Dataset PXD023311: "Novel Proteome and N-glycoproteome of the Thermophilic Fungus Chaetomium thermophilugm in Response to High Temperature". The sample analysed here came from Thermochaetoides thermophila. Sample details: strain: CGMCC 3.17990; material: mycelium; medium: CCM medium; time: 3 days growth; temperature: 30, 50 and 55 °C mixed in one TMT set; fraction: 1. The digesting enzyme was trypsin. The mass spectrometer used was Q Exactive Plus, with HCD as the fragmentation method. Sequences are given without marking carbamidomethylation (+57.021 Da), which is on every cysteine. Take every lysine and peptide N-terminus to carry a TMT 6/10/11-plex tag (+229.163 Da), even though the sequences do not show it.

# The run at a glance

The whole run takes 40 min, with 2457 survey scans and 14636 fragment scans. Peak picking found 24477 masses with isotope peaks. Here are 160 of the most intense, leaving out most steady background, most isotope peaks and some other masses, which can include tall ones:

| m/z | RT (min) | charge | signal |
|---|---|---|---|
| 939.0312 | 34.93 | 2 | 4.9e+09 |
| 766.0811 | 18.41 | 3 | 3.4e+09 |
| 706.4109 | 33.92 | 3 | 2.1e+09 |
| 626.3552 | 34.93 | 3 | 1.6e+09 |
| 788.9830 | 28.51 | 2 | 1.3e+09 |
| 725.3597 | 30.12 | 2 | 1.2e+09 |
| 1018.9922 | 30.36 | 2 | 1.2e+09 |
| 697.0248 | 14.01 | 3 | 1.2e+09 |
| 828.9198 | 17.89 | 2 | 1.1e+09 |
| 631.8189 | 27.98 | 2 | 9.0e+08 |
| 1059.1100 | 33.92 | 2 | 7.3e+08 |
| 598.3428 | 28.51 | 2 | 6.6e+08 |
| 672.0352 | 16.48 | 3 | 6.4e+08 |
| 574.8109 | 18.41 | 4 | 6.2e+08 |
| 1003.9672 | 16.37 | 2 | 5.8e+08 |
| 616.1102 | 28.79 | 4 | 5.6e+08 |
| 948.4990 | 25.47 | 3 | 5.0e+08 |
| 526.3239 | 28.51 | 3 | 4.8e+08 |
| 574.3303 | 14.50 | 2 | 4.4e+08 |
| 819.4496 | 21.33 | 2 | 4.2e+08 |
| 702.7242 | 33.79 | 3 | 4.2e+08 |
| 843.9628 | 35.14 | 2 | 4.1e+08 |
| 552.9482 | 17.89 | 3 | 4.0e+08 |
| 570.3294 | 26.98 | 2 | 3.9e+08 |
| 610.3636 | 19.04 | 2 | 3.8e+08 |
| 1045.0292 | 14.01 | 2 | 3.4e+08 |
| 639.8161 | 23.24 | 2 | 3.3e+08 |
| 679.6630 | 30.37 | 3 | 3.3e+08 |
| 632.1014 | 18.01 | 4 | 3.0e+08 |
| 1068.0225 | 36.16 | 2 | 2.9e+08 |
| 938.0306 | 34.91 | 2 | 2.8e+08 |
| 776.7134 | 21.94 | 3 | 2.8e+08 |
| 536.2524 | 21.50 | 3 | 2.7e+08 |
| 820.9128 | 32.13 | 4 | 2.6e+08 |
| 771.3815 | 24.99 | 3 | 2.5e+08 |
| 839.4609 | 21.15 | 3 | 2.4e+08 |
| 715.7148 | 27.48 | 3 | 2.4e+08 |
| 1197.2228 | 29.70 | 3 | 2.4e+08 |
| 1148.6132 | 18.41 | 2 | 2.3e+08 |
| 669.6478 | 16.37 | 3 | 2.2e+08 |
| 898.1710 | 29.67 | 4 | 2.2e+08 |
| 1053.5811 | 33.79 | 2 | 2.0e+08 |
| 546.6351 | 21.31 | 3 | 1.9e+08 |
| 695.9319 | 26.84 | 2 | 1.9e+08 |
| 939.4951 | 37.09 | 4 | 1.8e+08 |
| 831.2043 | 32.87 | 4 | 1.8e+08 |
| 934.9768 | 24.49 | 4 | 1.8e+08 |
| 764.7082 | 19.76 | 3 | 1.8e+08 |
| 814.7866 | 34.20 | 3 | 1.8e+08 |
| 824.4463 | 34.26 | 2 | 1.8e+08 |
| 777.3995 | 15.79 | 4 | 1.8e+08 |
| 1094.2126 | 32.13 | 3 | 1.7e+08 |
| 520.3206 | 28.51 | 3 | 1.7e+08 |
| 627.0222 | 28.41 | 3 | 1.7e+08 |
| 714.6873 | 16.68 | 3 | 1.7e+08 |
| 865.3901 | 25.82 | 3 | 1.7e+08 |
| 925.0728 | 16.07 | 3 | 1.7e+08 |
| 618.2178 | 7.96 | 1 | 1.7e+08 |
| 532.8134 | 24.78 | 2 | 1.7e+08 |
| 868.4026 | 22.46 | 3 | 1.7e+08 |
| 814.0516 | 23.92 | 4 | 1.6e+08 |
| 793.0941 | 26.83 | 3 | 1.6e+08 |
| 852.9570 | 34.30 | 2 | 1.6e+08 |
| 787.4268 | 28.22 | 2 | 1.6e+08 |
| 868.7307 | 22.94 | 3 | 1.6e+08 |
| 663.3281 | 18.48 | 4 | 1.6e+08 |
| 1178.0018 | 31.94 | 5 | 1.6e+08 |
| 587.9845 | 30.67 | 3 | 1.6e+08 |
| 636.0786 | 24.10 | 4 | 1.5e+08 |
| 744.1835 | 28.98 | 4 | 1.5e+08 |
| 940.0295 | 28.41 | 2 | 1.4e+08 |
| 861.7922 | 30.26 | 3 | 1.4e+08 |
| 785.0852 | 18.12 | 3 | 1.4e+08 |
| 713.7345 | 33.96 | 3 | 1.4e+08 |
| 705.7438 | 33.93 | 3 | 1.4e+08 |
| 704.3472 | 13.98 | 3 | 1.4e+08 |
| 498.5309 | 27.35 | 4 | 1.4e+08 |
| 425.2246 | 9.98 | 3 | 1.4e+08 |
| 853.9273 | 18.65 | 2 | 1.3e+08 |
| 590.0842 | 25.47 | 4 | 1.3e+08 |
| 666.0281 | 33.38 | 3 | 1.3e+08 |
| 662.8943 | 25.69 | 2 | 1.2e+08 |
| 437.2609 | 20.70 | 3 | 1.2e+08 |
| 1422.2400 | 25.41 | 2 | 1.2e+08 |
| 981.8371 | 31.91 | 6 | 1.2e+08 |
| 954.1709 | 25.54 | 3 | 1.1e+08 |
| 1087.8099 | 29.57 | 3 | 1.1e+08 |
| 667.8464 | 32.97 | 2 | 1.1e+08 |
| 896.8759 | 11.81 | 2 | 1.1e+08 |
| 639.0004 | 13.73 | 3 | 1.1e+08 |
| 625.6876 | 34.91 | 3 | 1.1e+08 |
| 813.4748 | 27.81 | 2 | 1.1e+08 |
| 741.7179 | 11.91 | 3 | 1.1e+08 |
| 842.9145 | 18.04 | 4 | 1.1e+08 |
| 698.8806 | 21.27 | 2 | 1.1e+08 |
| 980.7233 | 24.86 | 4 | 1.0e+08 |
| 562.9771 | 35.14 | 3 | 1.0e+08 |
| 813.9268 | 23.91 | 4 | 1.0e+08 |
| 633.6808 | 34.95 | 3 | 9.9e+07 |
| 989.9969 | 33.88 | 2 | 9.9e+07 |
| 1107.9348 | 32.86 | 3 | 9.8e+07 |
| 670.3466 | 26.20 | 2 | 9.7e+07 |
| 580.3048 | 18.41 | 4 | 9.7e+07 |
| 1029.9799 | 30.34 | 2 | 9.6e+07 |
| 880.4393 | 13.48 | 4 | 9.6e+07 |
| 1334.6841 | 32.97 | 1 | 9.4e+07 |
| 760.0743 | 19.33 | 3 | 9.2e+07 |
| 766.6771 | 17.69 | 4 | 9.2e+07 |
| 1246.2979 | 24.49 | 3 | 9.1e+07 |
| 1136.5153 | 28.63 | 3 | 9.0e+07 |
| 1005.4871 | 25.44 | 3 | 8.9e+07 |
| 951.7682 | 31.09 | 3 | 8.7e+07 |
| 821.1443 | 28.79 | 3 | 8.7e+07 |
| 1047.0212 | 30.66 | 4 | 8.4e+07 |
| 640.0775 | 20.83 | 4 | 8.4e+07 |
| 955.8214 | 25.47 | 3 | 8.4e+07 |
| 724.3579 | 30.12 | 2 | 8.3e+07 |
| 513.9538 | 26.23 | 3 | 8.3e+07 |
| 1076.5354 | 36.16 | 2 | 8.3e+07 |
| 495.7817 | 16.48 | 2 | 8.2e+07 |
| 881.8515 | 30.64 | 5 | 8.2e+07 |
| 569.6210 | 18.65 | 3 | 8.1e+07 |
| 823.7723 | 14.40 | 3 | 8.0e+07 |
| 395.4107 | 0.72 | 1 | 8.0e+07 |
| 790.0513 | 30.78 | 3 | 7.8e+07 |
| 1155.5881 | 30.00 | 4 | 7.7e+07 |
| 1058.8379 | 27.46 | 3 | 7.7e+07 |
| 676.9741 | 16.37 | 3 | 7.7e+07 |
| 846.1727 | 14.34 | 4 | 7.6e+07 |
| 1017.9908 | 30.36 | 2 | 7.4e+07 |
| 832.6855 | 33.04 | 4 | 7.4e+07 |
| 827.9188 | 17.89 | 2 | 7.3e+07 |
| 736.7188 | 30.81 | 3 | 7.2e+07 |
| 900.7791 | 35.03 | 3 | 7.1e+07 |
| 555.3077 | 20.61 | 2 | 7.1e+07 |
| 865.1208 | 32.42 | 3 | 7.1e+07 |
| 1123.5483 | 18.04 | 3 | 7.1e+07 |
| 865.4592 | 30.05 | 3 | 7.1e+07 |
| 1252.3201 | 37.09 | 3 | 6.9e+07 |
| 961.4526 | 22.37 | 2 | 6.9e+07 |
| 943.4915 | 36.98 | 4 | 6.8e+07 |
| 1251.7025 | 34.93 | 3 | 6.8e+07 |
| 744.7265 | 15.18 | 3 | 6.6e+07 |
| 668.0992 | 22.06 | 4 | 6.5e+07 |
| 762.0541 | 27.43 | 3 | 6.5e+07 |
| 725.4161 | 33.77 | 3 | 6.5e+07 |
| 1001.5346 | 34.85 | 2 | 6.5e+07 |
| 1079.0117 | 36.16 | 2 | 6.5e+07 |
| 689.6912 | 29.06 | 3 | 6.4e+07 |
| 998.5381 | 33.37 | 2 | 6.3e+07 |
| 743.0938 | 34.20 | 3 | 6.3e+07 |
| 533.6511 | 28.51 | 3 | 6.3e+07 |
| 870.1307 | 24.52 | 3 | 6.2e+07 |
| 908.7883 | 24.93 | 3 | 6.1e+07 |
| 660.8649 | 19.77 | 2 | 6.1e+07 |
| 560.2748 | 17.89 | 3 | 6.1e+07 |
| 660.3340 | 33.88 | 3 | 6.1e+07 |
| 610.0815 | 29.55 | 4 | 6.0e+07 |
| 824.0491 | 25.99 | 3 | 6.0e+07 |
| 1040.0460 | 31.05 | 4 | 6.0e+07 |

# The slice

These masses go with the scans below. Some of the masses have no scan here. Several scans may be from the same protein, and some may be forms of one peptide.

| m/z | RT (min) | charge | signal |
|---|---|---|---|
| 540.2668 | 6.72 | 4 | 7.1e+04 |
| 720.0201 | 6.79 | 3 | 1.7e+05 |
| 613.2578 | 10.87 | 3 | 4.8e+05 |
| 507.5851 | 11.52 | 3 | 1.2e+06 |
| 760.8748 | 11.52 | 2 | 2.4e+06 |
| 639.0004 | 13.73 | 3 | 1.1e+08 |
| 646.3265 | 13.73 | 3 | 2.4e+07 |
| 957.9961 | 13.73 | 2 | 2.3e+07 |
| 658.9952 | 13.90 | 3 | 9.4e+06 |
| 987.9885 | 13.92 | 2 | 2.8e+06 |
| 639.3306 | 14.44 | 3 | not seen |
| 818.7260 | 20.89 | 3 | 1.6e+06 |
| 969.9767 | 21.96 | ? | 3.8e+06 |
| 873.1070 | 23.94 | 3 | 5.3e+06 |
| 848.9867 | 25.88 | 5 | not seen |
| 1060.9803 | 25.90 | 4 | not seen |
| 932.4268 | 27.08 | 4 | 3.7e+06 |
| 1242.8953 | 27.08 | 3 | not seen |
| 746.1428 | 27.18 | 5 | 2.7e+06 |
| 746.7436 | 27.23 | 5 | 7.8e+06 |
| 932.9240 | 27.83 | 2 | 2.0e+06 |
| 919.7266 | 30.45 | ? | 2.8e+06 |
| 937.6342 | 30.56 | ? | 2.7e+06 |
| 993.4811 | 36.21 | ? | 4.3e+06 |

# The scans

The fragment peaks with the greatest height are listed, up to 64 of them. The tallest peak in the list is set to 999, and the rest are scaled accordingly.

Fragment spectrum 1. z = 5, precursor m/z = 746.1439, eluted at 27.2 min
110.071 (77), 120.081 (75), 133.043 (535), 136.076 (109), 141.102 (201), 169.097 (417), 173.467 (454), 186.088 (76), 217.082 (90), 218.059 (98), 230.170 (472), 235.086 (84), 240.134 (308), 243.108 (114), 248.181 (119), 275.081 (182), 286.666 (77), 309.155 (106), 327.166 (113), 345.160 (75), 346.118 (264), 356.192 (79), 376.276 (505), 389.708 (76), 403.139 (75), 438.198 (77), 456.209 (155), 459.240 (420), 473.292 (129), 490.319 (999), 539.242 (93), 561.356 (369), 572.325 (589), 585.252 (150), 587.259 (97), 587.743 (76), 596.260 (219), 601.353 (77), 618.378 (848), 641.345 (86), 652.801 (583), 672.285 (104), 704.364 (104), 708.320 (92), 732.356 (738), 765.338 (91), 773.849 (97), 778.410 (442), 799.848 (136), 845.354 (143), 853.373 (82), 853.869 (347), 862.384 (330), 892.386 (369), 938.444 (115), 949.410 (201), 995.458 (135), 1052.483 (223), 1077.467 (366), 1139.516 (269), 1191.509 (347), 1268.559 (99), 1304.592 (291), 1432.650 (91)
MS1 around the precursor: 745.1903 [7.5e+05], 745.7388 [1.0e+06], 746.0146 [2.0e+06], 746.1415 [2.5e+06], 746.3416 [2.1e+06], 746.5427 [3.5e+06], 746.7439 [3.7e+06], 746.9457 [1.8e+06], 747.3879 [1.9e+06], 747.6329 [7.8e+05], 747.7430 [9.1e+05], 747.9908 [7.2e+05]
Peptide call: NDLCCGQNLQNCALIPAASEESGGCCGANK [0.99]
Fragment ions:
imm C(cam)	133.043
PA-CO internal	141.102
PA internal	169.097
GQ internal	186.088
SE internal	217.082
CG internal	218.059
cleaved tag	230.170
PAA internal	240.134
QN internal	243.108
NC internal	275.081
PAAS internal	327.166
CAL internal	345.160
CGQ internal	346.118
QNL internal	356.192
y1	376.276
y5^2	389.708
QNC internal	403.139
PAASE internal	456.209
b2	459.240
y2-NH3	473.292
y2	490.319
y3	561.356
b3	572.325
PAASEE internal	585.252
y4-NH3	601.353
y4	618.378
a4	704.364
b4	732.356
y5	778.410
y15-H2O^2	853.373
y15-NH3^2	853.869
y15^2	862.384
b5	892.386
y6	938.444
b6	949.410
y7	995.458
y8	1052.483
b7	1077.467
y9	1139.516
b8	1191.509
y10	1268.559
b9	1304.592
b10	1432.650

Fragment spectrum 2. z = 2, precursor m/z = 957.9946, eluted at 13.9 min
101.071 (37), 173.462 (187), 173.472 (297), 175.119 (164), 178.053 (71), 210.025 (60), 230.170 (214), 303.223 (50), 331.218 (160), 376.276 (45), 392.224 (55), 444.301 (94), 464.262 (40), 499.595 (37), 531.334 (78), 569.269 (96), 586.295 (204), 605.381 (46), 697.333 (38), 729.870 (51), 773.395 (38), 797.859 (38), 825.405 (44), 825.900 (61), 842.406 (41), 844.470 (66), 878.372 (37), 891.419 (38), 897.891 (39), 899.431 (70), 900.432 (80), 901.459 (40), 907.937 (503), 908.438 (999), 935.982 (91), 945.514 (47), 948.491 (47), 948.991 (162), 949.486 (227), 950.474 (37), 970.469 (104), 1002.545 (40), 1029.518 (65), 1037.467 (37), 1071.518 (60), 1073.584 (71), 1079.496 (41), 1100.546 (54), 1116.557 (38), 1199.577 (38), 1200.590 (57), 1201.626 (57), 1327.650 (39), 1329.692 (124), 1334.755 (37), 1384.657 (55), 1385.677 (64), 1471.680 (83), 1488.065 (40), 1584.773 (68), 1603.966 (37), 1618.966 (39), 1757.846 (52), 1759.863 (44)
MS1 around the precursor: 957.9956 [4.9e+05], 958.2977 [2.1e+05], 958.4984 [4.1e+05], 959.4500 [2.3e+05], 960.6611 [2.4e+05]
Peptide call: TLSGQQTGAQQPGGAER [0.99]
Fragment ions:
imm Q	101.071
y1	175.119
cleaved tag	230.170
a1	303.223
b1	331.218
b2	444.301
b3	531.334
y6-NH3	569.269
y6	586.295
y7-NH3	697.333
y8	842.406
b6	844.470
b7	945.514
precursor-H2O^2	948.991
precursor-NH3^2	949.486
y10	970.469
b8	1002.545
y11	1071.518
b9	1073.584
y12	1199.577
b10	1201.626
b11	1329.692
y14	1384.657
y15	1471.680
y16	1584.773

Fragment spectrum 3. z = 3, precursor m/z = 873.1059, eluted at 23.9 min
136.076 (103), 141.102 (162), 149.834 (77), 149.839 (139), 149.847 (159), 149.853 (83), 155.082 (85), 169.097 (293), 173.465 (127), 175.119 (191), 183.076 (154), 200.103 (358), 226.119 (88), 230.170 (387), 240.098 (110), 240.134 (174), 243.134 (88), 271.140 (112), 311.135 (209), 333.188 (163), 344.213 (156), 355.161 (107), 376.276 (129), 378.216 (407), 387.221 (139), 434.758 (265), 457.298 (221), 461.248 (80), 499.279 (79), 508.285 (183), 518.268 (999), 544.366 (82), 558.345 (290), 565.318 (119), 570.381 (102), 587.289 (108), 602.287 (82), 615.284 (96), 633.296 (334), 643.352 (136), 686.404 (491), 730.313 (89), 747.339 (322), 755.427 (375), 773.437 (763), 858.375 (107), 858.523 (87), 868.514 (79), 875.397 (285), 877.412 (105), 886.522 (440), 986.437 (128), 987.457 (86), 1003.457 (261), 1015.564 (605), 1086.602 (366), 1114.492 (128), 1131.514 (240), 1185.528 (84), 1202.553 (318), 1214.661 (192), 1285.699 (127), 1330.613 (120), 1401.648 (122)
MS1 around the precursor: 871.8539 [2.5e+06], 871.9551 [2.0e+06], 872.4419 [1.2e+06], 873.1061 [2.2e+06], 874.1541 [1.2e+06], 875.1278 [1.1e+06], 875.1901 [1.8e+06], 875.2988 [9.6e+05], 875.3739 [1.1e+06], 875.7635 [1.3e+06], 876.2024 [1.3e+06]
Peptide call: NITQSLEAQAQAQQQNN[+0.9840]GQGTR via the M+2 peak [0.90]
Fragment ions:
y1	175.119
AQ internal	200.103
cleaved tag	230.170
LE internal	243.134
AQA internal	271.140
y3	333.188
b1	344.213
b2	457.298
y4	461.248
y5	518.268
b3	558.345
y6-H2O	615.284
y6	633.296
b4	686.404
y7-NH3	730.313
y7	747.339
b5-H2O	755.427
b5	773.437
y8-NH3	858.375
a6	858.523
b6-H2O	868.514
y8	875.397
b6	886.522
y9-NH3	986.437
y9	1003.457
b7	1015.564
b8	1086.602
y10-NH3	1114.492
y10	1131.514
y11-NH3	1185.528
y11	1202.553
b9	1214.661
b10	1285.699
y12	1330.613
y13	1401.648

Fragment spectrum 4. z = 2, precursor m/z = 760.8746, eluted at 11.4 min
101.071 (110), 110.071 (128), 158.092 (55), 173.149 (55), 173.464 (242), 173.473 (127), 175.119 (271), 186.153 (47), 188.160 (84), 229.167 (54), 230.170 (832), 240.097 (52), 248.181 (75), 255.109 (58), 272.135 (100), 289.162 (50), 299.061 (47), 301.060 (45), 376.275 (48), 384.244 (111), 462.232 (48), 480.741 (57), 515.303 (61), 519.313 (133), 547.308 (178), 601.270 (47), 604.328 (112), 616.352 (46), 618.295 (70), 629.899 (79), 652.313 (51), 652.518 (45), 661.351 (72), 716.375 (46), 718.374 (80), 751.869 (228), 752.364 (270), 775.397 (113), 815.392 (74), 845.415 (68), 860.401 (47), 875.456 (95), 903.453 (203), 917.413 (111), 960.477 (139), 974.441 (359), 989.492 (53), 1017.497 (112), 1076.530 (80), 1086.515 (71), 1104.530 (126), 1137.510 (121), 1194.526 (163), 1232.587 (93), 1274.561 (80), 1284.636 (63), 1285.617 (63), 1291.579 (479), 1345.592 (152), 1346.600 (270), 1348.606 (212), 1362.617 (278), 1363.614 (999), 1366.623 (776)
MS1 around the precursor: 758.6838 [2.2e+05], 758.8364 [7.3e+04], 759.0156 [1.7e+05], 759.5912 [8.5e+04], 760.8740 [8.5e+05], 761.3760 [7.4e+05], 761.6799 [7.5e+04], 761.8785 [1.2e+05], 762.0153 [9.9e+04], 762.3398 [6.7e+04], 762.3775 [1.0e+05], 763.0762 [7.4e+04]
Peptide call: PGYGGGGQGGSQNR [0.99]
Fragment ions:
imm Q	101.071
y1-NH3	158.092
y1	175.119
cleaved tag	230.170
y2-NH3	272.135
y2	289.162
b2	384.244
a3	519.313
b3	547.308
y6-NH3	601.270
b4	604.328
y6	618.295
b5	661.351
b6	718.374
precursor-H2O^2	751.869
precursor-NH3^2	752.364
b7	775.397
y9	860.401
a8	875.456
b8	903.453
y10	917.413
b9	960.477
y11	974.441
b10	1017.497
a11	1076.530
b11-H2O	1086.515
b11	1104.530
y12	1137.510
y13	1194.526
b12	1232.587

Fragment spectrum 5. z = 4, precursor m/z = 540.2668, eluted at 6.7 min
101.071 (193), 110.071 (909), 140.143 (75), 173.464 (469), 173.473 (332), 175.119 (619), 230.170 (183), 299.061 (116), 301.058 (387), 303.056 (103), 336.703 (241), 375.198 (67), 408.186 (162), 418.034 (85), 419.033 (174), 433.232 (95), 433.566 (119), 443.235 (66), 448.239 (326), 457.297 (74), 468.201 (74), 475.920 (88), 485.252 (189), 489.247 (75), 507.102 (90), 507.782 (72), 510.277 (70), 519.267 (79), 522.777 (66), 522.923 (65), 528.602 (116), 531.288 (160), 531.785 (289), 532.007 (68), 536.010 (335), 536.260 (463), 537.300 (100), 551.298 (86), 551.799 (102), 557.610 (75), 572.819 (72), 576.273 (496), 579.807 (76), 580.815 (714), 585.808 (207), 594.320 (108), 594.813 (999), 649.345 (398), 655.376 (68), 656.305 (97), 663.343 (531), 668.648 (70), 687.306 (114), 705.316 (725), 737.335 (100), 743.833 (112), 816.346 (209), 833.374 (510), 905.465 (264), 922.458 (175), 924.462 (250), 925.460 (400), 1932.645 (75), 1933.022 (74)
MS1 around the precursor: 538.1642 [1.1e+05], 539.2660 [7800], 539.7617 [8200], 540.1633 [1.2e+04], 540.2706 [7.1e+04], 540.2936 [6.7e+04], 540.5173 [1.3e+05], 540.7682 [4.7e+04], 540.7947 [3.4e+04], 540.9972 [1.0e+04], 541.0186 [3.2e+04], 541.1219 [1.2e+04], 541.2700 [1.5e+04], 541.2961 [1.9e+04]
Peptide call: SAQRPGTSSSHQESNAER [0.99]
Fragment ions:
imm Q	101.071
imm H	110.071
y1	175.119
cleaved tag	230.170
b4^2	336.703
y3	375.198
y7-H2O^2	408.186
b12^3	485.252
y4	489.247
b8^2	507.782
precursor-NH3^4	536.010
precursor-NH3^4 iso1	536.260
b9^2	551.298
b9^2 iso1	551.799
y5	576.273
b10-H2O^2	585.808
b10^2	594.813
b4-NH3	655.376
b11^2	663.343
y6-H2O	687.306
y6	705.316
y14^2	743.833
y7-NH3	816.346
y7	833.374

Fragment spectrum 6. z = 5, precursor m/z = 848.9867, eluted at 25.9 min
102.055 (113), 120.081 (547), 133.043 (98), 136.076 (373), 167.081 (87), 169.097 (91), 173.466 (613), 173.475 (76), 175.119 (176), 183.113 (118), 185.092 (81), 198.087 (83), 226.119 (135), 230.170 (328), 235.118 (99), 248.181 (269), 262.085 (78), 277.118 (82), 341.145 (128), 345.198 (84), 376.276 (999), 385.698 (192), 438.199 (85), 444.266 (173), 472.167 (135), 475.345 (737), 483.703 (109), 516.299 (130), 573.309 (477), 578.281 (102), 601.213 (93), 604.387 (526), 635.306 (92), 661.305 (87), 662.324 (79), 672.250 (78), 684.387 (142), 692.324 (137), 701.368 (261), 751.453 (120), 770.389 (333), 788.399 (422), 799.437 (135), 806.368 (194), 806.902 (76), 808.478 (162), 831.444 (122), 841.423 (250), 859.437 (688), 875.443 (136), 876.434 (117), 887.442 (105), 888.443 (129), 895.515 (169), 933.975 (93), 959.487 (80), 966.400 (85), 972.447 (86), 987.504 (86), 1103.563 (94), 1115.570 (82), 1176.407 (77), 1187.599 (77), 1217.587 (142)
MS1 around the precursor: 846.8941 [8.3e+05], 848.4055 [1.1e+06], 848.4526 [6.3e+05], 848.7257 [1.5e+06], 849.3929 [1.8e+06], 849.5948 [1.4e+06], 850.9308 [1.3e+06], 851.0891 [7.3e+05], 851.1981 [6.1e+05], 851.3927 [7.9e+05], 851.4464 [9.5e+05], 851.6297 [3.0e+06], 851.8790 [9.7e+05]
Peptide call: DVEQSAPSGDDEAQM[+15.9949]NDPQDPHSSGLTYESGFEVK [0.90]
Fragment ions:
imm E	102.055
imm F	120.081
imm Y	136.076
PS-H2O internal	167.081
AP internal	169.097
PS internal	185.092
PQ internal	226.119
cleaved tag	230.170
PH internal	235.118
M[+15.9949]N internal	262.085
FE internal	277.118
DPQ internal	341.145
b1	345.198
y1	376.276
PQDP internal	438.199
b2	444.266
PSGDD internal	472.167
y2	475.345
b3	573.309
PSGDDE internal	601.213
y3	604.387
b4	701.368
y4	751.453
b5-H2O	770.389
b5	788.399
y5	808.478
a6	831.444
b6-H2O	841.423
b6	859.437
y6	895.515
y15^2	933.975

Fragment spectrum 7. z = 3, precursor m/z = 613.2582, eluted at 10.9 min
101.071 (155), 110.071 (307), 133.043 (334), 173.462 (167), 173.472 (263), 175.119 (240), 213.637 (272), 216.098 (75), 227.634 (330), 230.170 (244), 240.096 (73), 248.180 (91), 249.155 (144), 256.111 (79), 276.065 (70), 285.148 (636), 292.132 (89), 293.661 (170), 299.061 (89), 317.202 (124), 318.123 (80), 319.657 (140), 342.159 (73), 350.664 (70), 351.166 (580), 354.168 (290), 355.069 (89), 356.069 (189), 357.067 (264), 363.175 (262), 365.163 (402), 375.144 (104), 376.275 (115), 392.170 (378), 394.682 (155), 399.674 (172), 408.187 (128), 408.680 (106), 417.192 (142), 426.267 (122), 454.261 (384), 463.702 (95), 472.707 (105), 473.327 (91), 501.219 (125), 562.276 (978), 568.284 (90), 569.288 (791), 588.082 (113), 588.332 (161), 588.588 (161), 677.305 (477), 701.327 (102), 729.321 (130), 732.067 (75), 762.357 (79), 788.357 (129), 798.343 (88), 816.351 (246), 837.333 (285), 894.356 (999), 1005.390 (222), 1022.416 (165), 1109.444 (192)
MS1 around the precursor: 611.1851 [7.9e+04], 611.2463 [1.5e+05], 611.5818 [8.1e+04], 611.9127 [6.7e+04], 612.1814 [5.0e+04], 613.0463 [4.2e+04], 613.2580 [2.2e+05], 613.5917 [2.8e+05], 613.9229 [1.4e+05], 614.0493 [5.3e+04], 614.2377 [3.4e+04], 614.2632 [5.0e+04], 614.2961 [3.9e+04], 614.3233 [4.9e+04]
Peptide call: SHDCSQGCDGLGCR [0.99]
Fragment ions:
imm Q	101.071
imm H	110.071
imm C(cam)	133.043
y1	175.119
SQ internal	216.098
b2^2	227.634
cleaved tag	230.170
DC internal	276.065
b3^2	285.148
b1	317.202
y2-NH3	318.123
b4^2	365.163
y3-NH3	375.144
y3	392.170
b5-H2O^2	399.674
b5^2	408.680
a2	426.267
b2	454.261
b6-H2O^2	463.702
b6^2	472.707
b7^2	501.219
y5	562.276
b3	569.288
y6	677.305
a4	701.327
b4	729.321
a5	788.357
b5-H2O	798.343
b5	816.351
y7	837.333
y8	894.356
y9-NH3	1005.390
y9	1022.416
y10	1109.444

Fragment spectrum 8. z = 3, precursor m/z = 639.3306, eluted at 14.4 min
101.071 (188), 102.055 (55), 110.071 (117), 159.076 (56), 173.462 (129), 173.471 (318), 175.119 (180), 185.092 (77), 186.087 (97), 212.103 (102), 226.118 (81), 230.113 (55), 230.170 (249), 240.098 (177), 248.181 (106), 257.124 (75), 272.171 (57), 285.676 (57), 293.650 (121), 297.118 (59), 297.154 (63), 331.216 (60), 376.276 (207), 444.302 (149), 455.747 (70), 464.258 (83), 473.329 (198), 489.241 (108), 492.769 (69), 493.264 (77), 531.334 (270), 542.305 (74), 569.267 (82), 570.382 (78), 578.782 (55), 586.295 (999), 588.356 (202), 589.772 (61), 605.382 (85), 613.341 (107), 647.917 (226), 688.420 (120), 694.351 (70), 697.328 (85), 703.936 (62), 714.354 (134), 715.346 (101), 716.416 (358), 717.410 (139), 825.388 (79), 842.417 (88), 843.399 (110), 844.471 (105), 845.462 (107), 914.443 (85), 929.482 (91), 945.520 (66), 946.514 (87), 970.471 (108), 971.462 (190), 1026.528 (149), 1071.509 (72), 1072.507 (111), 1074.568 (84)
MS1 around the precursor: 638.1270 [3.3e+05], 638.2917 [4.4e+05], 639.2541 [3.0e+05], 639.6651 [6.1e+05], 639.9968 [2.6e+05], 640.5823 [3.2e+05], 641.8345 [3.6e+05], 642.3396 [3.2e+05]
Peptide call: TLSGQQTGAQQPGGAER via the M+1 peak [0.45]; or TLSGQQTGAQ[+0.9840]QPGGAER [0.25]; or TLSGQQ[+0.9840]TGAQQPGGAER [0.05]
Fragment ions, taking the likeliest candidate:
imm Q	101.071
imm E	102.055
y1	175.119
GGA internal	186.087
PGG internal	212.103
TGA internal	230.113
cleaved tag	230.170
GAQ internal	257.124
y6^2	293.650
b1	331.216
b2	444.302
y5	489.241
b3	531.334
y6-NH3	569.267
y6	586.295
b4	588.356
a5	688.420
y7-NH3	697.328
y7	714.354
b5	716.416
y8-NH3	825.388
y8	842.417
b6	844.471
b7	945.520
y10	970.471
y11	1071.509
y11 iso1	1072.507

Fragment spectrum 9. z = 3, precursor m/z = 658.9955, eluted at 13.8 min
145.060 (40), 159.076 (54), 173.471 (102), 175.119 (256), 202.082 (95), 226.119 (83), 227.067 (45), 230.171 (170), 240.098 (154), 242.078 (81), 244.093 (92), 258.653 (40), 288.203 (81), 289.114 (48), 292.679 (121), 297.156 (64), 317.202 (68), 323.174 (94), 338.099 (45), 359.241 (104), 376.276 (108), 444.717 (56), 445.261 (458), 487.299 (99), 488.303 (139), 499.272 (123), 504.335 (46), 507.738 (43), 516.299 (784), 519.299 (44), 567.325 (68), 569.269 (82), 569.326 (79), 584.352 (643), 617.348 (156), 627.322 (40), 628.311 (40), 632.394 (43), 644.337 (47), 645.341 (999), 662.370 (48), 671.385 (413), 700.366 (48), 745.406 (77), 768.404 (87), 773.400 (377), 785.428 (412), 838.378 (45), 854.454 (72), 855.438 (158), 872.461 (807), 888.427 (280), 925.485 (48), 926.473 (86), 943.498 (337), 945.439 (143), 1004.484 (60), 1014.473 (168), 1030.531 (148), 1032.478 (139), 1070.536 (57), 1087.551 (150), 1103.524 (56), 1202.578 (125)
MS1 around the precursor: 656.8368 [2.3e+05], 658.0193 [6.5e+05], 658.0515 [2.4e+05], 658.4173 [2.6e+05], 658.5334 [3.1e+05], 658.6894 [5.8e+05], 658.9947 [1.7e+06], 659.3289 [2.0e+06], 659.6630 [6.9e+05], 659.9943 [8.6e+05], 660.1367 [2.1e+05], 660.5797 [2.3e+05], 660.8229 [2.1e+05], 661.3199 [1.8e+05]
Peptide call: SQAEQDGSASNSPQALR [0.99]
Fragment ions:
GS internal	145.060
SA internal	159.076
y1	175.119
SN internal	202.082
PQ internal	226.119
cleaved tag	230.171
QD internal	244.093
y2	288.203
SNS internal	289.114
y5^2	292.679
PQA internal	297.156
b1	317.202
y3	359.241
b2	445.261
y4	487.299
a3	488.303
b3-NH3	499.272
b3	516.299
y5-NH3	567.325
y5	584.352
a4	617.348
b4-NH3	628.311
b4	645.341
y6	671.385
a5	745.406
y7-NH3	768.404
b5	773.400
y7	785.428
y8-H2O	854.454
y8-NH3	855.438
y8	872.461
b6	888.427
y9-H2O	925.485
y9-NH3	926.473
y9	943.498
a8	1004.484
b8-H2O	1014.473
y10	1030.531
b8	1032.478
y11	1087.551
b9	1103.524
y12	1202.578

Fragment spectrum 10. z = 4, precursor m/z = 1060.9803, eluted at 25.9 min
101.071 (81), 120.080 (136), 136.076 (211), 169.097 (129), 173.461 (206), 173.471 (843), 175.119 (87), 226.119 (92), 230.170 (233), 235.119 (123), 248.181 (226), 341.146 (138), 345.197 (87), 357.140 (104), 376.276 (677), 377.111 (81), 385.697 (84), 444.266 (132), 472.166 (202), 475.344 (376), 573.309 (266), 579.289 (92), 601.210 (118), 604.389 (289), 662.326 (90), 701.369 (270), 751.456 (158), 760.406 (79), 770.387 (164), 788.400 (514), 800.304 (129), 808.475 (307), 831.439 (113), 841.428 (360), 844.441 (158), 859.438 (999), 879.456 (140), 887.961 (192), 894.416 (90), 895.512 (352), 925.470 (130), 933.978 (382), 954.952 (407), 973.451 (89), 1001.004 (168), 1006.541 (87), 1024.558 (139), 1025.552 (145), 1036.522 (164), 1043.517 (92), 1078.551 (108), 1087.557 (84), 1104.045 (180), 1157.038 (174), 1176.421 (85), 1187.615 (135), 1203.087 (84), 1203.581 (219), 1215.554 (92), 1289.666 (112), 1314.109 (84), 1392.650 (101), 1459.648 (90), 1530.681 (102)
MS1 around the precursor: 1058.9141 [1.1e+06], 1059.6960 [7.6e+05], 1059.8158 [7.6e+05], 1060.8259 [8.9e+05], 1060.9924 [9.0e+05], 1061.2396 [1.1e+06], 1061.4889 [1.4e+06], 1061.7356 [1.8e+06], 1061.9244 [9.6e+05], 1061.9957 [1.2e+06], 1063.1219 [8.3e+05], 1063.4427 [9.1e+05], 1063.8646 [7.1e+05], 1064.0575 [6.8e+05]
Same neutral mass as scan 6, at another charge and at about the same time. The peaks in common include scan 6's b6, y1, y2, y3, y4, y5, y6 and y15^2.
Peptide call: DVEQSAPSGDDEAQM[+15.9949]NDPQDPHSSGLTYESGFEVK [0.99]
Fragment ions:
imm Q	101.071
imm F	120.080
imm Y	136.076
AP internal	169.097
PQ internal	226.119
cleaved tag	230.170
PH internal	235.119
DPQ internal	341.146
b1	345.197
PSGD internal	357.140
y1	376.276
M[+15.9949]ND internal	377.111
b2	444.266
PSGDD internal	472.166
y2	475.344
b3	573.309
PHSSGL internal	579.289
PSGDDE internal	601.210
y3	604.389
b4	701.369
y4	751.456
a5	760.406
b5-H2O	770.387
b5	788.400
y5	808.475
a6	831.439
b6-H2O	841.428
b6	859.438
y6	895.512
y15-NH3^2	925.470
y15^2	933.978
y7-H2O	1006.541
y7	1024.558
y7 iso1	1025.552
b8	1043.517
y18^2	1104.045
y8	1187.615
b12	1459.648
b13	1530.681

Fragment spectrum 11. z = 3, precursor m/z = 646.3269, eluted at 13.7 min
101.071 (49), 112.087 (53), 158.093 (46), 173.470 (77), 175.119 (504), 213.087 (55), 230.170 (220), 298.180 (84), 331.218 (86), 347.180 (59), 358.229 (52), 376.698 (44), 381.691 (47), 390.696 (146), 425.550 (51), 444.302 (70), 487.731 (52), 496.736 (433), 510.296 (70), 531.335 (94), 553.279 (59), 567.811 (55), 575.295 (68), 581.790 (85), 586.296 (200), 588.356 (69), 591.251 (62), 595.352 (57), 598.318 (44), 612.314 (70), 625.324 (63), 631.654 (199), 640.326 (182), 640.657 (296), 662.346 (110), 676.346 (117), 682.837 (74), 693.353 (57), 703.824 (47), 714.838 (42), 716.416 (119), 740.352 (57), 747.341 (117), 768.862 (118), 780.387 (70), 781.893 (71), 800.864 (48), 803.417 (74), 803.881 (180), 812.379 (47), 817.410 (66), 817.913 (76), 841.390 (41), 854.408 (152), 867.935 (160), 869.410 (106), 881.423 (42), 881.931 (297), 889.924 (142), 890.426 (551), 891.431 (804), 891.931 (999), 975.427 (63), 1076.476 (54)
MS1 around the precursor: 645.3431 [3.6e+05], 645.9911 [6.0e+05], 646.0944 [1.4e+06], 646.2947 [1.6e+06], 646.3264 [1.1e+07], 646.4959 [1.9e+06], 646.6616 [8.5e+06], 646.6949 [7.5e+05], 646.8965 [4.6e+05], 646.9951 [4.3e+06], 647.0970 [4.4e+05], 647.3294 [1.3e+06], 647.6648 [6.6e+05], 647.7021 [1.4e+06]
Peptide call: TLSGQQTGAQQPGGAER, carrying a sodium ion in place of a proton (+21.982 Da) at an undetermined site [0.40]
Fragment ions:
imm Q	101.071
imm R-NH3	112.087
y1-NH3	158.093
y1	175.119
cleaved tag	230.170
b1	331.218
b2	444.302
b3	531.335
b4	588.356
y6-NH3	591.251
precursor-H2O^3	640.326
precursor-NH3^3	640.657
y14^2	703.824
b5	716.416
y15^2	747.341
y16^2	803.881
y10-NH3	975.427
y11-NH3	1076.476

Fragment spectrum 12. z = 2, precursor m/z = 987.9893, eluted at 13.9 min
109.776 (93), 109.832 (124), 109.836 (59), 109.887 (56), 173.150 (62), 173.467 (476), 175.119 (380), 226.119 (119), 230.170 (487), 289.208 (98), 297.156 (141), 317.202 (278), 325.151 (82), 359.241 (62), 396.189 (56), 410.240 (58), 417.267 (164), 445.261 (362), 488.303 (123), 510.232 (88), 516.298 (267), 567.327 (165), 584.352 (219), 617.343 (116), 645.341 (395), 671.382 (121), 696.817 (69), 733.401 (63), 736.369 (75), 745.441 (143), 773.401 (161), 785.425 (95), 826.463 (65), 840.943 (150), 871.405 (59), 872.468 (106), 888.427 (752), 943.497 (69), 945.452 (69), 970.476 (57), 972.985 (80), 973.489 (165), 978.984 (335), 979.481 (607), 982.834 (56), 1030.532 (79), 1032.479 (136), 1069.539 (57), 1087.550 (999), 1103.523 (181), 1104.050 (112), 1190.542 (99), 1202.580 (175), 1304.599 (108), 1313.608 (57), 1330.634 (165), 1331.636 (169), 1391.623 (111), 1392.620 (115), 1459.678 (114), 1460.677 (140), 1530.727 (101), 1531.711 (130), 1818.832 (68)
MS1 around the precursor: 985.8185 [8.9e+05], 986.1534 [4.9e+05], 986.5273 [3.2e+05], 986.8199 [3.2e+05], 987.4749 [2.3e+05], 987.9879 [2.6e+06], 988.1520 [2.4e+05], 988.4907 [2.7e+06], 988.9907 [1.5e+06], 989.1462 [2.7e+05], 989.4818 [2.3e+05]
Same neutral mass as scan 9, in a different charge state and at about the same time. Recurring here: scan 9's y5, y6, y7, y8, y9, y10, y11 and y12.
Peptide call: SQAEQDGSASNSPQALR [0.99]
Fragment ions:
y1	175.119
PQ internal	226.119
cleaved tag	230.170
a1	289.208
PQA internal	297.156
b1	317.202
y3	359.241
PQAL internal	410.240
a2	417.267
b2	445.261
a3	488.303
b3	516.298
y5-NH3	567.327
y5	584.352
a4	617.343
b4	645.341
y6	671.382
b5	773.401
y7	785.425
b6-NH3	871.405
y8	872.468
b6	888.427
y9	943.497
b7	945.452
precursor-H2O^2	978.984
precursor-NH3^2	979.481
y10	1030.532
b8	1032.479
y11-H2O	1069.539
y11	1087.550
b9	1103.523
b10	1190.542
y12	1202.580
b11	1304.599
y13-NH3	1313.608
y13	1330.634
y13 iso1	1331.636
b12	1391.623
b12 iso1	1392.620
y14	1459.678
y14 iso1	1460.677
y15	1530.727

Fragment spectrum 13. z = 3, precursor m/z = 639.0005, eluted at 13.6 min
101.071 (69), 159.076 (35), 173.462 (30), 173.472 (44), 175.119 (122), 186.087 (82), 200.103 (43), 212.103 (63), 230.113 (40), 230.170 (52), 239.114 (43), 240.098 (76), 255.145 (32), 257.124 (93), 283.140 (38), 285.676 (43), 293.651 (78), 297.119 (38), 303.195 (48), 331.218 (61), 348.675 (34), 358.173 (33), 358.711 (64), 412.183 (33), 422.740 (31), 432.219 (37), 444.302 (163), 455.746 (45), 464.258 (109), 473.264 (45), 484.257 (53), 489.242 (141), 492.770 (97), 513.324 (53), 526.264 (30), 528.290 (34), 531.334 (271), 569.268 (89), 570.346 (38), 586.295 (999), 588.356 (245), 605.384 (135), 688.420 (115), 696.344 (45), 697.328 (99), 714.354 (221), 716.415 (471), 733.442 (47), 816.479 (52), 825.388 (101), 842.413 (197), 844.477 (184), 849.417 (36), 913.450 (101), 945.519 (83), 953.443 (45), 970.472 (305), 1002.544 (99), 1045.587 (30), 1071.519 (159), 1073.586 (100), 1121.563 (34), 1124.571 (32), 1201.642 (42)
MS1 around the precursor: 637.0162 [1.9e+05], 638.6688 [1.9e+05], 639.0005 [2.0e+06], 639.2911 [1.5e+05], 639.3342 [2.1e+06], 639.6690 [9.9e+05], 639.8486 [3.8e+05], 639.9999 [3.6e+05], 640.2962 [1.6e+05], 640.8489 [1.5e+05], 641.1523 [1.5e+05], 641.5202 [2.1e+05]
Same neutral mass as scan 2, in a different charge state and at about the same time. Recurring here: that scan's b8, b9, b10, y1, y6, y8, y10 and y11.
Peptide call: TLSGQQTGAQQPGGAER [0.99]
Fragment ions:
imm Q	101.071
TG internal	159.076
y1	175.119
GQ internal	186.087
AQ internal	200.103
PGG internal	212.103
QT internal	230.113
cleaved tag	230.170
QQ internal	257.124
QPG internal	283.140
y6^2	293.651
b1	331.218
y7-H2O^2	348.675
y3-NH3	358.173
PGGAE internal	412.183
y4	432.219
b2	444.302
y5	489.242
b3-H2O	513.324
b3	531.334
y6-NH3	569.268
b4-H2O	570.346
y6	586.295
b4	588.356
a5	688.420
y7-H2O	696.344
y7-NH3	697.328
y7	714.354
b5	716.415
a6	816.479
y8-NH3	825.388
y8	842.413
b6	844.477
y9	913.450
b7	945.519
y10-NH3	953.443
y10	970.472
b8	1002.544
a9	1045.587
y11	1071.519
b9	1073.586
b10	1201.642

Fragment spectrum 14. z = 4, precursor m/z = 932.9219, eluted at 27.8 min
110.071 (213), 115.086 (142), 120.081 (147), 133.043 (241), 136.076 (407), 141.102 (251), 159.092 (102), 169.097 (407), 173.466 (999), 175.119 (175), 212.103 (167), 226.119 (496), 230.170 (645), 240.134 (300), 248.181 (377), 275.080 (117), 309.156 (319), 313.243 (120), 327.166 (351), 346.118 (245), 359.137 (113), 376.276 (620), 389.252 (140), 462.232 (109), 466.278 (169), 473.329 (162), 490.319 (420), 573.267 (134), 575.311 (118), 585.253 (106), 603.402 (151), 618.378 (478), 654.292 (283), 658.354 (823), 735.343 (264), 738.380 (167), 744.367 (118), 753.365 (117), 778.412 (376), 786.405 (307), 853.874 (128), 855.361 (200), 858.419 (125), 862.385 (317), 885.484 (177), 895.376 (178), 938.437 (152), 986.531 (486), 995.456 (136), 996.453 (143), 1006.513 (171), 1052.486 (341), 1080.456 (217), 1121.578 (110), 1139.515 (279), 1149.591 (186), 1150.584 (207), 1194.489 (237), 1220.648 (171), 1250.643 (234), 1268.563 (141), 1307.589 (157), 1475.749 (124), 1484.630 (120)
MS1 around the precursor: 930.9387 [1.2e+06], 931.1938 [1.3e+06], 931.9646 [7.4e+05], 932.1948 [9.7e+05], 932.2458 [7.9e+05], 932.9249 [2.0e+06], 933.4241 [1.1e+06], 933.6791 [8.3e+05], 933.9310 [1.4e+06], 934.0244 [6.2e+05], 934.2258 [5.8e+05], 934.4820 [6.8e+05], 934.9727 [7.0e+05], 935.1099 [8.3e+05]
Peptide call: N[+0.9840]DLCCGQNLQNCALIPAASEESGGCCGANK via the M+1 peak [0.30]; or NDLCCGQNLQ[+0.9840]NCALIPAASEESGGCCGANK via the M+1 peak [0.20]; or NDLCCGQN[+0.9840]LQN[+0.9840]CALIPAASEESGGCCGANK [0.15]; or N[+0.9840]DLCCGQNLQN[+0.9840]CALIPAASEESGGCCGANK [0.05]
Fragment ions, taking the likeliest candidate:
imm C(cam)	133.043
cleaved tag	230.170
PAA internal	240.134
GGC internal	275.080
PAAS internal	327.166
CGQ internal	346.118
y1	376.276
y2	490.319
PAASEE internal	585.253
y4	618.378
y5	778.412
y15-NH3^2	853.874
y15^2	862.385
y6	938.437
y7	995.456
y7 iso1	996.453
y8	1052.486
y9	1139.515
y10	1268.563
y12	1484.630

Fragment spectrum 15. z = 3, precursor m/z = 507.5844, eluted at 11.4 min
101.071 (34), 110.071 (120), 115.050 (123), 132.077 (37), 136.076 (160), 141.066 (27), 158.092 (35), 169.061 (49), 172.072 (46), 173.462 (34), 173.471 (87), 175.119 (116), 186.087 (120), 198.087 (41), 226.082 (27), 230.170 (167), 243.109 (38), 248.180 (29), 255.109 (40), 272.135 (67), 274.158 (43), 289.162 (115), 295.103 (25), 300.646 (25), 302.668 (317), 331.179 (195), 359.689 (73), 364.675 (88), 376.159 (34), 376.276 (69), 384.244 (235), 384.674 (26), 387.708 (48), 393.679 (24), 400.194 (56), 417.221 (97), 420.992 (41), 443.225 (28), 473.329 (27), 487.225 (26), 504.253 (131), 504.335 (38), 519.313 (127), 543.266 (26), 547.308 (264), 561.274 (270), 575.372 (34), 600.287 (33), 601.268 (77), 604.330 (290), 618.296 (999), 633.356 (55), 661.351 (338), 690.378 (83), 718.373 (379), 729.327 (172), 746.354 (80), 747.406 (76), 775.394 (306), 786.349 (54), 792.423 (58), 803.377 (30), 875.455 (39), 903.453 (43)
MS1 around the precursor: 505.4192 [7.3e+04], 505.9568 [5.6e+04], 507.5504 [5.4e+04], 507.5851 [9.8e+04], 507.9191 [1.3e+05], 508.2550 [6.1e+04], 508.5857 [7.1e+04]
Same neutral mass as scan 4, in a different charge state and at about the same time. The peaks in common include scan 4's b4, b5, b6, b7, b8, y1, y2 and y6.
Peptide call: PGYGGGGQGGSQNR [0.99]
Fragment ions:
imm Q	101.071
GG internal	115.050
imm Y	136.076
y1-NH3	158.092
GGG internal	172.072
y1	175.119
GQ internal	186.087
cleaved tag	230.170
QN internal	243.109
y2-NH3	272.135
y2	289.162
y6-H2O^2	300.646
y7-H2O^2	364.675
b2	384.244
y8-NH3^2	393.679
y3-NH3	400.194
y3	417.221
y4-NH3	487.225
y4	504.253
a3	519.313
y5-H2O	543.266
b3	547.308
y5	561.274
y6-H2O	600.287
y6-NH3	601.268
b4	604.330
y6	618.296
a5	633.356
b5	661.351
a6	690.378
b6	718.373
y7-NH3	729.327
y7	746.354
b7	775.394
y8-NH3	786.349
y8	803.377
a8	875.455
b8	903.453

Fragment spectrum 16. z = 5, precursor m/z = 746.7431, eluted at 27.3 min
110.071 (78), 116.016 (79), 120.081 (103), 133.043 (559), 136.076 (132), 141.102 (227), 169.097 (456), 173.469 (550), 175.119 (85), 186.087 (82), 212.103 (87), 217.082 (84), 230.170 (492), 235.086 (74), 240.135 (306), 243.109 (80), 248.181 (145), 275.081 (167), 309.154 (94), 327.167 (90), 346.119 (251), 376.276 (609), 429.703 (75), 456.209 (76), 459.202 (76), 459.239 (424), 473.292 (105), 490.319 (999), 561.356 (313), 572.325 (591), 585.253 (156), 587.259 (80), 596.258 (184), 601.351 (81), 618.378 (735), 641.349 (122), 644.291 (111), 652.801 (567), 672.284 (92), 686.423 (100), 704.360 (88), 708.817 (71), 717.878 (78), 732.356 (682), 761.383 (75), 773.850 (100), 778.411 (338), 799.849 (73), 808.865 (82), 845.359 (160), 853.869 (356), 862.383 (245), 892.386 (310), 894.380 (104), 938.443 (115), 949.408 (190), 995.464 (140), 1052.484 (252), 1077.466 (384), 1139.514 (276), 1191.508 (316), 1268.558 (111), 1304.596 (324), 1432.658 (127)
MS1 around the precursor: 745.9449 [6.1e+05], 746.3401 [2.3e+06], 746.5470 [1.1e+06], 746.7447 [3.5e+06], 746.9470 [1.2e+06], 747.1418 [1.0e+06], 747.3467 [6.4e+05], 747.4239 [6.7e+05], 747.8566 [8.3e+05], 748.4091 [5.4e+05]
Peptide call: NDLCCGQNLQNCALIPAASEESGGCCGANK via the M+3 peak [0.99]
Fragment ions:
imm C(cam)	133.043
PA-CO internal	141.102
PA internal	169.097
GQ internal	186.087
SE internal	217.082
cleaved tag	230.170
PAA internal	240.135
QN internal	243.109
NC internal	275.081
PAAS internal	327.167
CGQ internal	346.119
y1	376.276
PAASE internal	456.209
NCAL internal	459.202
b2	459.239
y2-NH3	473.292
y2	490.319
y3	561.356
b3	572.325
PAASEE internal	585.253
y4-NH3	601.351
y4	618.378
a4	704.360
b4	732.356
y5-NH3	761.383
y5	778.411
y15-NH3^2	853.869
y15^2	862.383
b5	892.386
y6	938.443
b6	949.408
y7	995.464
y8	1052.484
b7	1077.466
y9	1139.514
b8	1191.508
y10	1268.558
b9	1304.596
b10	1432.658

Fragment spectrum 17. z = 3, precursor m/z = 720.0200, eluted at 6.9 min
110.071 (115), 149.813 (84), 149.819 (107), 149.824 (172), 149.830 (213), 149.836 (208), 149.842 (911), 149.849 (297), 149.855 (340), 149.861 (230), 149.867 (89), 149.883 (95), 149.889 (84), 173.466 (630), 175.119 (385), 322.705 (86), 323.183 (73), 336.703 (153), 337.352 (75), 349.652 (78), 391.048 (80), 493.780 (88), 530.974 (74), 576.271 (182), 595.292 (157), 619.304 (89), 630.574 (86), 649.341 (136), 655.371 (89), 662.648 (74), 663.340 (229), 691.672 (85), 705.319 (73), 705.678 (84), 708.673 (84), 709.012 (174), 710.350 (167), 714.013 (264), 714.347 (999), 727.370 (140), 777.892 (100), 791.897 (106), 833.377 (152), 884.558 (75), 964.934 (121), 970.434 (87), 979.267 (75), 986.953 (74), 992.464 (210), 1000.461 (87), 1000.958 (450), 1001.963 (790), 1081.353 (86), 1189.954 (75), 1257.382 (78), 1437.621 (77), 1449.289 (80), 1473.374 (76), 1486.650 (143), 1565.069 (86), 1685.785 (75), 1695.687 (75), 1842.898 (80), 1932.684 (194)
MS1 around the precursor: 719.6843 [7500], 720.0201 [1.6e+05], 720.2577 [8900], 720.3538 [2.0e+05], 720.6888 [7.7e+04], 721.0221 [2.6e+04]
Same neutral mass as scan 5, in a different charge state and at about the same time. The peaks in common include scan 5's b4^2, b11^2, y1, y5, y6 and y7.
Peptide call: SAQRPGTSSSHQESNAER [0.90]
Fragment ions:
imm H	110.071
y1	175.119
b4^2	336.703
y5	576.271
b4-NH3	655.371
b11^2	663.340
y6	705.319
precursor-H2O^3	714.013
precursor-NH3^3	714.347
b12^2	727.370
b13^2	791.897
y7	833.377
y8	970.434
b17^2	992.464
y14	1486.650

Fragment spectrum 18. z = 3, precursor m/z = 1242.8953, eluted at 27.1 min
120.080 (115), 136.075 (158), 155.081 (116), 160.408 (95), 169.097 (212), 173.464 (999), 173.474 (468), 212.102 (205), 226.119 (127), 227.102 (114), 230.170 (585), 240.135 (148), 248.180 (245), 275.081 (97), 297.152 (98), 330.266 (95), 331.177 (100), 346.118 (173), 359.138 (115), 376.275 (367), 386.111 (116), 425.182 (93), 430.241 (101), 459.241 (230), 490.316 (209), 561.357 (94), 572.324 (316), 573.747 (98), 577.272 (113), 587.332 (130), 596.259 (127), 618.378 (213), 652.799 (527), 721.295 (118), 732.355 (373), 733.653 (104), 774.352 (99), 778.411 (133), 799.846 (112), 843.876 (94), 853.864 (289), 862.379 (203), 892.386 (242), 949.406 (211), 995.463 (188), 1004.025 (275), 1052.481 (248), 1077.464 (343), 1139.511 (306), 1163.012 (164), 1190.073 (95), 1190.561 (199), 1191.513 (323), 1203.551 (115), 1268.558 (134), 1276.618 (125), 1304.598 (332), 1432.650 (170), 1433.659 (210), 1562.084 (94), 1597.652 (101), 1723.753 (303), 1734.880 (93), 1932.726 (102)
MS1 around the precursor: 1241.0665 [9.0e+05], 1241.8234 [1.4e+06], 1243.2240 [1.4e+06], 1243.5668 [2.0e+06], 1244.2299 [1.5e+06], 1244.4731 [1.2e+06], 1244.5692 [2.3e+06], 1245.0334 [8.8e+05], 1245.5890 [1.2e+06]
Same neutral mass as scan 1, at another charge and at about the same time. Shared peaks include that scan's y3, y4, y5, y7, y8, y9, y10 and y15^2.
Peptide call: NDLCCGQNLQNCALIPAASEESGGCCGANK [0.99]
Fragment ions:
PA internal	169.097
cleaved tag	230.170
PAA internal	240.135
NC internal	275.081
CGQ internal	346.118
y1	376.275
b2	459.241
y2	490.316
y3	561.357
b3	572.324
y4	618.378
b4	732.355
y5	778.411
y15-NH3^2	853.864
y15^2	862.379
b5	892.386
b6	949.406
y7	995.463
y8	1052.481
b7	1077.464
y9	1139.511
b8	1191.513
y21-NH3^2	1203.551
y10	1268.558
b9	1304.598
b10	1432.650
b10 iso1	1433.659
y15	1723.753

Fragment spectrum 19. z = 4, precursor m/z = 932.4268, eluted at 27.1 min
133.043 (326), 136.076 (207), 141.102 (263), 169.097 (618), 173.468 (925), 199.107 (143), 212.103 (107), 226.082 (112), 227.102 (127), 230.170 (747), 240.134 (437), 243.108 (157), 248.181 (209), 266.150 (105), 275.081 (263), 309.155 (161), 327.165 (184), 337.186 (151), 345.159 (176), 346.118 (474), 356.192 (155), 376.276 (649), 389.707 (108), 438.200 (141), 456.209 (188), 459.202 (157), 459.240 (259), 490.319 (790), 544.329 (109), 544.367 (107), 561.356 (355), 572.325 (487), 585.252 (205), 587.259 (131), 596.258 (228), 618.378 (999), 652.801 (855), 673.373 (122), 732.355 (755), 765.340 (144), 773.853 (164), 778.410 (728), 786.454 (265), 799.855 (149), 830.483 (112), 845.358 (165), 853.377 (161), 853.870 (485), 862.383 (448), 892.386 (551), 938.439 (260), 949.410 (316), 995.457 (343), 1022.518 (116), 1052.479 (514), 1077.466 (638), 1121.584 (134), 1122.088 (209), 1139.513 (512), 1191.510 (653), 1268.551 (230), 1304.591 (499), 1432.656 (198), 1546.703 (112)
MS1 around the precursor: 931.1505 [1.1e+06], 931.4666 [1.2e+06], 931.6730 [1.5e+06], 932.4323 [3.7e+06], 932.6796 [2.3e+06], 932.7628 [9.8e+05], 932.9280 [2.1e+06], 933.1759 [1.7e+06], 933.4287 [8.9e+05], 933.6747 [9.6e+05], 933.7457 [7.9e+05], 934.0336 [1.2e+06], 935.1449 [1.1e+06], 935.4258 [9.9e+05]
The same neutral mass as scan 1, in a different charge state and at about the same time. The peaks in common include that scan's y5, y5^2, y6, y7, y8, y9, y10 and y15^2.
Peptide call: NDLCCGQNLQNCALIPAASEESGGCCGANK [0.99]
Fragment ions:
imm C(cam)	133.043
PA-CO internal	141.102
PA internal	169.097
cleaved tag	230.170
PAA internal	240.134
QN internal	243.108
NC internal	275.081
PAAS internal	327.165
CAL internal	345.159
CGQ internal	346.118
QNL internal	356.192
y1	376.276
y5^2	389.707
PAASE internal	456.209
NCAL internal	459.202
b2	459.240
y2	490.319
a3	544.329
y3	561.356
b3	572.325
PAASEE internal	585.252
y4	618.378
b4	732.355
y5	778.410
y15-H2O^2	853.377
y15-NH3^2	853.870
y15^2	862.383
b5	892.386
y6	938.439
b6	949.410
y7	995.457
y8	1052.479
b7	1077.466
y9	1139.513
b8	1191.510
y10	1268.551
b9	1304.591
b10	1432.656
b11	1546.703

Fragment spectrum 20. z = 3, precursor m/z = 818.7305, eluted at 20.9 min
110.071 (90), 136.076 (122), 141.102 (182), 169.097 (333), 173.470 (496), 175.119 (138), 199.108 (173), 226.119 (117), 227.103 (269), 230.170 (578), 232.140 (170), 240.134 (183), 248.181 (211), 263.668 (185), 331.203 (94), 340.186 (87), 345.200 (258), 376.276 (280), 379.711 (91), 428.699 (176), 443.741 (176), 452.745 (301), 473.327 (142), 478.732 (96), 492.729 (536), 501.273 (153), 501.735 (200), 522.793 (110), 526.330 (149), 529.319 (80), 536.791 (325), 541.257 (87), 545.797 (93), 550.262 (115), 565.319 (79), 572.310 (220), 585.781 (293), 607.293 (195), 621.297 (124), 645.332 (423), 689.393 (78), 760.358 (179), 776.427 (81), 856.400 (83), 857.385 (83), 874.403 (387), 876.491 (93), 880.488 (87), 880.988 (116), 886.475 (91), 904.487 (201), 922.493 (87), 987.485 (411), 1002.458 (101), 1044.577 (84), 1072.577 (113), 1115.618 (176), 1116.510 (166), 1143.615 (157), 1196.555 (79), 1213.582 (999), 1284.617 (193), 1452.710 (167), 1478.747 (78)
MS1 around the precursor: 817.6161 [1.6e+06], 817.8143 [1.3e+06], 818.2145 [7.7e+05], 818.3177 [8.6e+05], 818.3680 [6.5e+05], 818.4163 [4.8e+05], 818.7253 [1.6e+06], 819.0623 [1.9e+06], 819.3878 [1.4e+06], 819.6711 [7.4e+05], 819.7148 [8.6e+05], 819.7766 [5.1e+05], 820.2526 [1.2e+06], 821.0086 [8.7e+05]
Peptide call: RAS[+79.9663]YSQPAAPELNDANVEGR [0.98]
Fragment ions:
imm Y	136.076
PA-CO internal	141.102
PA internal	169.097
y1	175.119
PE-CO internal	199.108
QP internal	226.119
PE internal	227.103
cleaved tag	230.170
y2	232.140
PAA internal	240.134
b3-H3PO4^2	263.668
PEL internal	340.186
b4-H3PO4^2	345.200
b5-H2O^2	428.699
b6-H3PO4^2	452.745
b6-H2O^2	492.729
b7-H3PO4^2	501.273
b6^2	501.735
b3-H3PO4	526.330
b8-H3PO4^2	536.791
b7-H2O^2	541.257
b7^2	550.262
b9-H3PO4^2	572.310
b8^2	585.781
y11^2	607.293
b9^2	621.297
y6	645.332
b4-H3PO4	689.393
y7	760.358
b5-H3PO4	776.427
b5	874.403
b6-H3PO4	904.487
y9	987.485
b6	1002.458
b8-H3PO4	1072.577
b9-H3PO4	1143.615
y11-NH3	1196.555
y11	1213.582
y12	1284.617
y14	1452.710

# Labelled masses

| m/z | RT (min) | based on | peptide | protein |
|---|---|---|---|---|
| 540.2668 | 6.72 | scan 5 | SAQRPGTSSSHQESNAER | Exocyst complex component Sec8 (G0SE01) |
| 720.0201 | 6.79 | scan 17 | SAQRPGTSSSHQESNAER | Exocyst complex component Sec8 (G0SE01) |
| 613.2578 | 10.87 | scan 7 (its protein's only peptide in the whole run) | SHDCSQGCDGLGCR | VWFA domain-containing protein (G0S7Y5) (rests on one peptide) |
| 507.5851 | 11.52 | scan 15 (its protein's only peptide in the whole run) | PGYGGGGQGGSQNR | Transcription initiation factor TFIID subunit 10 (G0RYR4) (rests on one peptide) |
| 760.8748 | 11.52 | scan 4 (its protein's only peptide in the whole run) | PGYGGGGQGGSQNR | Transcription initiation factor TFIID subunit 10 (G0RYR4) (rests on one peptide) |
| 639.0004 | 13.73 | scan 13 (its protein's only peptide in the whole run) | TLSGQQTGAQQPGGAER | Replication protein A subunit (G0SDH1) (rests on one peptide) |
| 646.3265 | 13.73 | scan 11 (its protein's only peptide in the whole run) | TLSGQQTGAQQPGGAER and a sodium ion in place of a proton (+21.982 Da), position not fixed by the fragments (only a guess) | Replication protein A subunit (G0SDH1), if the peptide is right (rests on one peptide) |
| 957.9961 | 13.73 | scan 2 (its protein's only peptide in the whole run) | TLSGQQTGAQQPGGAER | Replication protein A subunit (G0SDH1) (rests on one peptide) |
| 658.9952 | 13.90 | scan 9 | SQAEQDGSASNSPQALR | Exocyst complex component Sec8 (G0SE01) |
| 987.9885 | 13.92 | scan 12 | SQAEQDGSASNSPQALR | Exocyst complex component Sec8 (G0SE01) |
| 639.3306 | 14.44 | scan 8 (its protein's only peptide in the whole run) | TLSGQQTGAQQPGGAER via the M+1 peak (only a guess) | Replication protein A subunit (G0SDH1), if the peptide is right (rests on one peptide) |
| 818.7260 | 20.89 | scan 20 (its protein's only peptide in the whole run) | RAS[+79.9663]YSQPAAPELNDANVEGR | non-specific serine/threonine protein kinase (G0SHT9) (rests on one peptide) |
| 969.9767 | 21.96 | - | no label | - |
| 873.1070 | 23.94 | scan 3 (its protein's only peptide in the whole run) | NITQSLEAQAQAQQQNN[+0.9840]GQGTR via the M+2 peak | Repressor of RNA polymerase III transcription MAF1 (G0SD95) (rests on one peptide) |
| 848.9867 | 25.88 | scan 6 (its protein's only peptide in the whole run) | DVEQSAPSGDDEAQM[+15.9949]NDPQDPHSSGLTYESGFEVK | Putative transcriptional activator hap3 protein (G0SBK8) (rests on one peptide) |
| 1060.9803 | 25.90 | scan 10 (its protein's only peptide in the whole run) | DVEQSAPSGDDEAQM[+15.9949]NDPQDPHSSGLTYESGFEVK | Putative transcriptional activator hap3 protein (G0SBK8) (rests on one peptide) |
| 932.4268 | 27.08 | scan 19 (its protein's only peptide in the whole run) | NDLCCGQNLQNCALIPAASEESGGCCGANK | Arsenite methyltransferase (G0SAC6) (rests on one peptide) |
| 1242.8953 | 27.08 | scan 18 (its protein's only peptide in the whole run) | NDLCCGQNLQNCALIPAASEESGGCCGANK | Arsenite methyltransferase (G0SAC6) (rests on one peptide) |
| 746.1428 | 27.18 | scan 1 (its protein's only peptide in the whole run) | NDLCCGQNLQNCALIPAASEESGGCCGANK | Arsenite methyltransferase (G0SAC6) (rests on one peptide) |
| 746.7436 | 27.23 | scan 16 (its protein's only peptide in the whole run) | NDLCCGQNLQNCALIPAASEESGGCCGANK via the M+3 peak | Arsenite methyltransferase (G0SAC6) (rests on one peptide) |
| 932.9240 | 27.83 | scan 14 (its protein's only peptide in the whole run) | N[+0.9840]DLCCGQNLQNCALIPAASEESGGCCGANK via the M+1 peak (only a guess) | Arsenite methyltransferase (G0SAC6), if the peptide is right (rests on one peptide) |
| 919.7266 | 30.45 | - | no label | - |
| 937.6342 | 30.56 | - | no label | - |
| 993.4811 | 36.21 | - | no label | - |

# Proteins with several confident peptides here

- Scans 5, 9, 12 and 17: 2 peptides of Exocyst complex component Sec8 (CTHT_0061930, G0SE01, Chaetomium thermophilum). These scans cover residues 65-82 and 724-740 of its 1126 residues.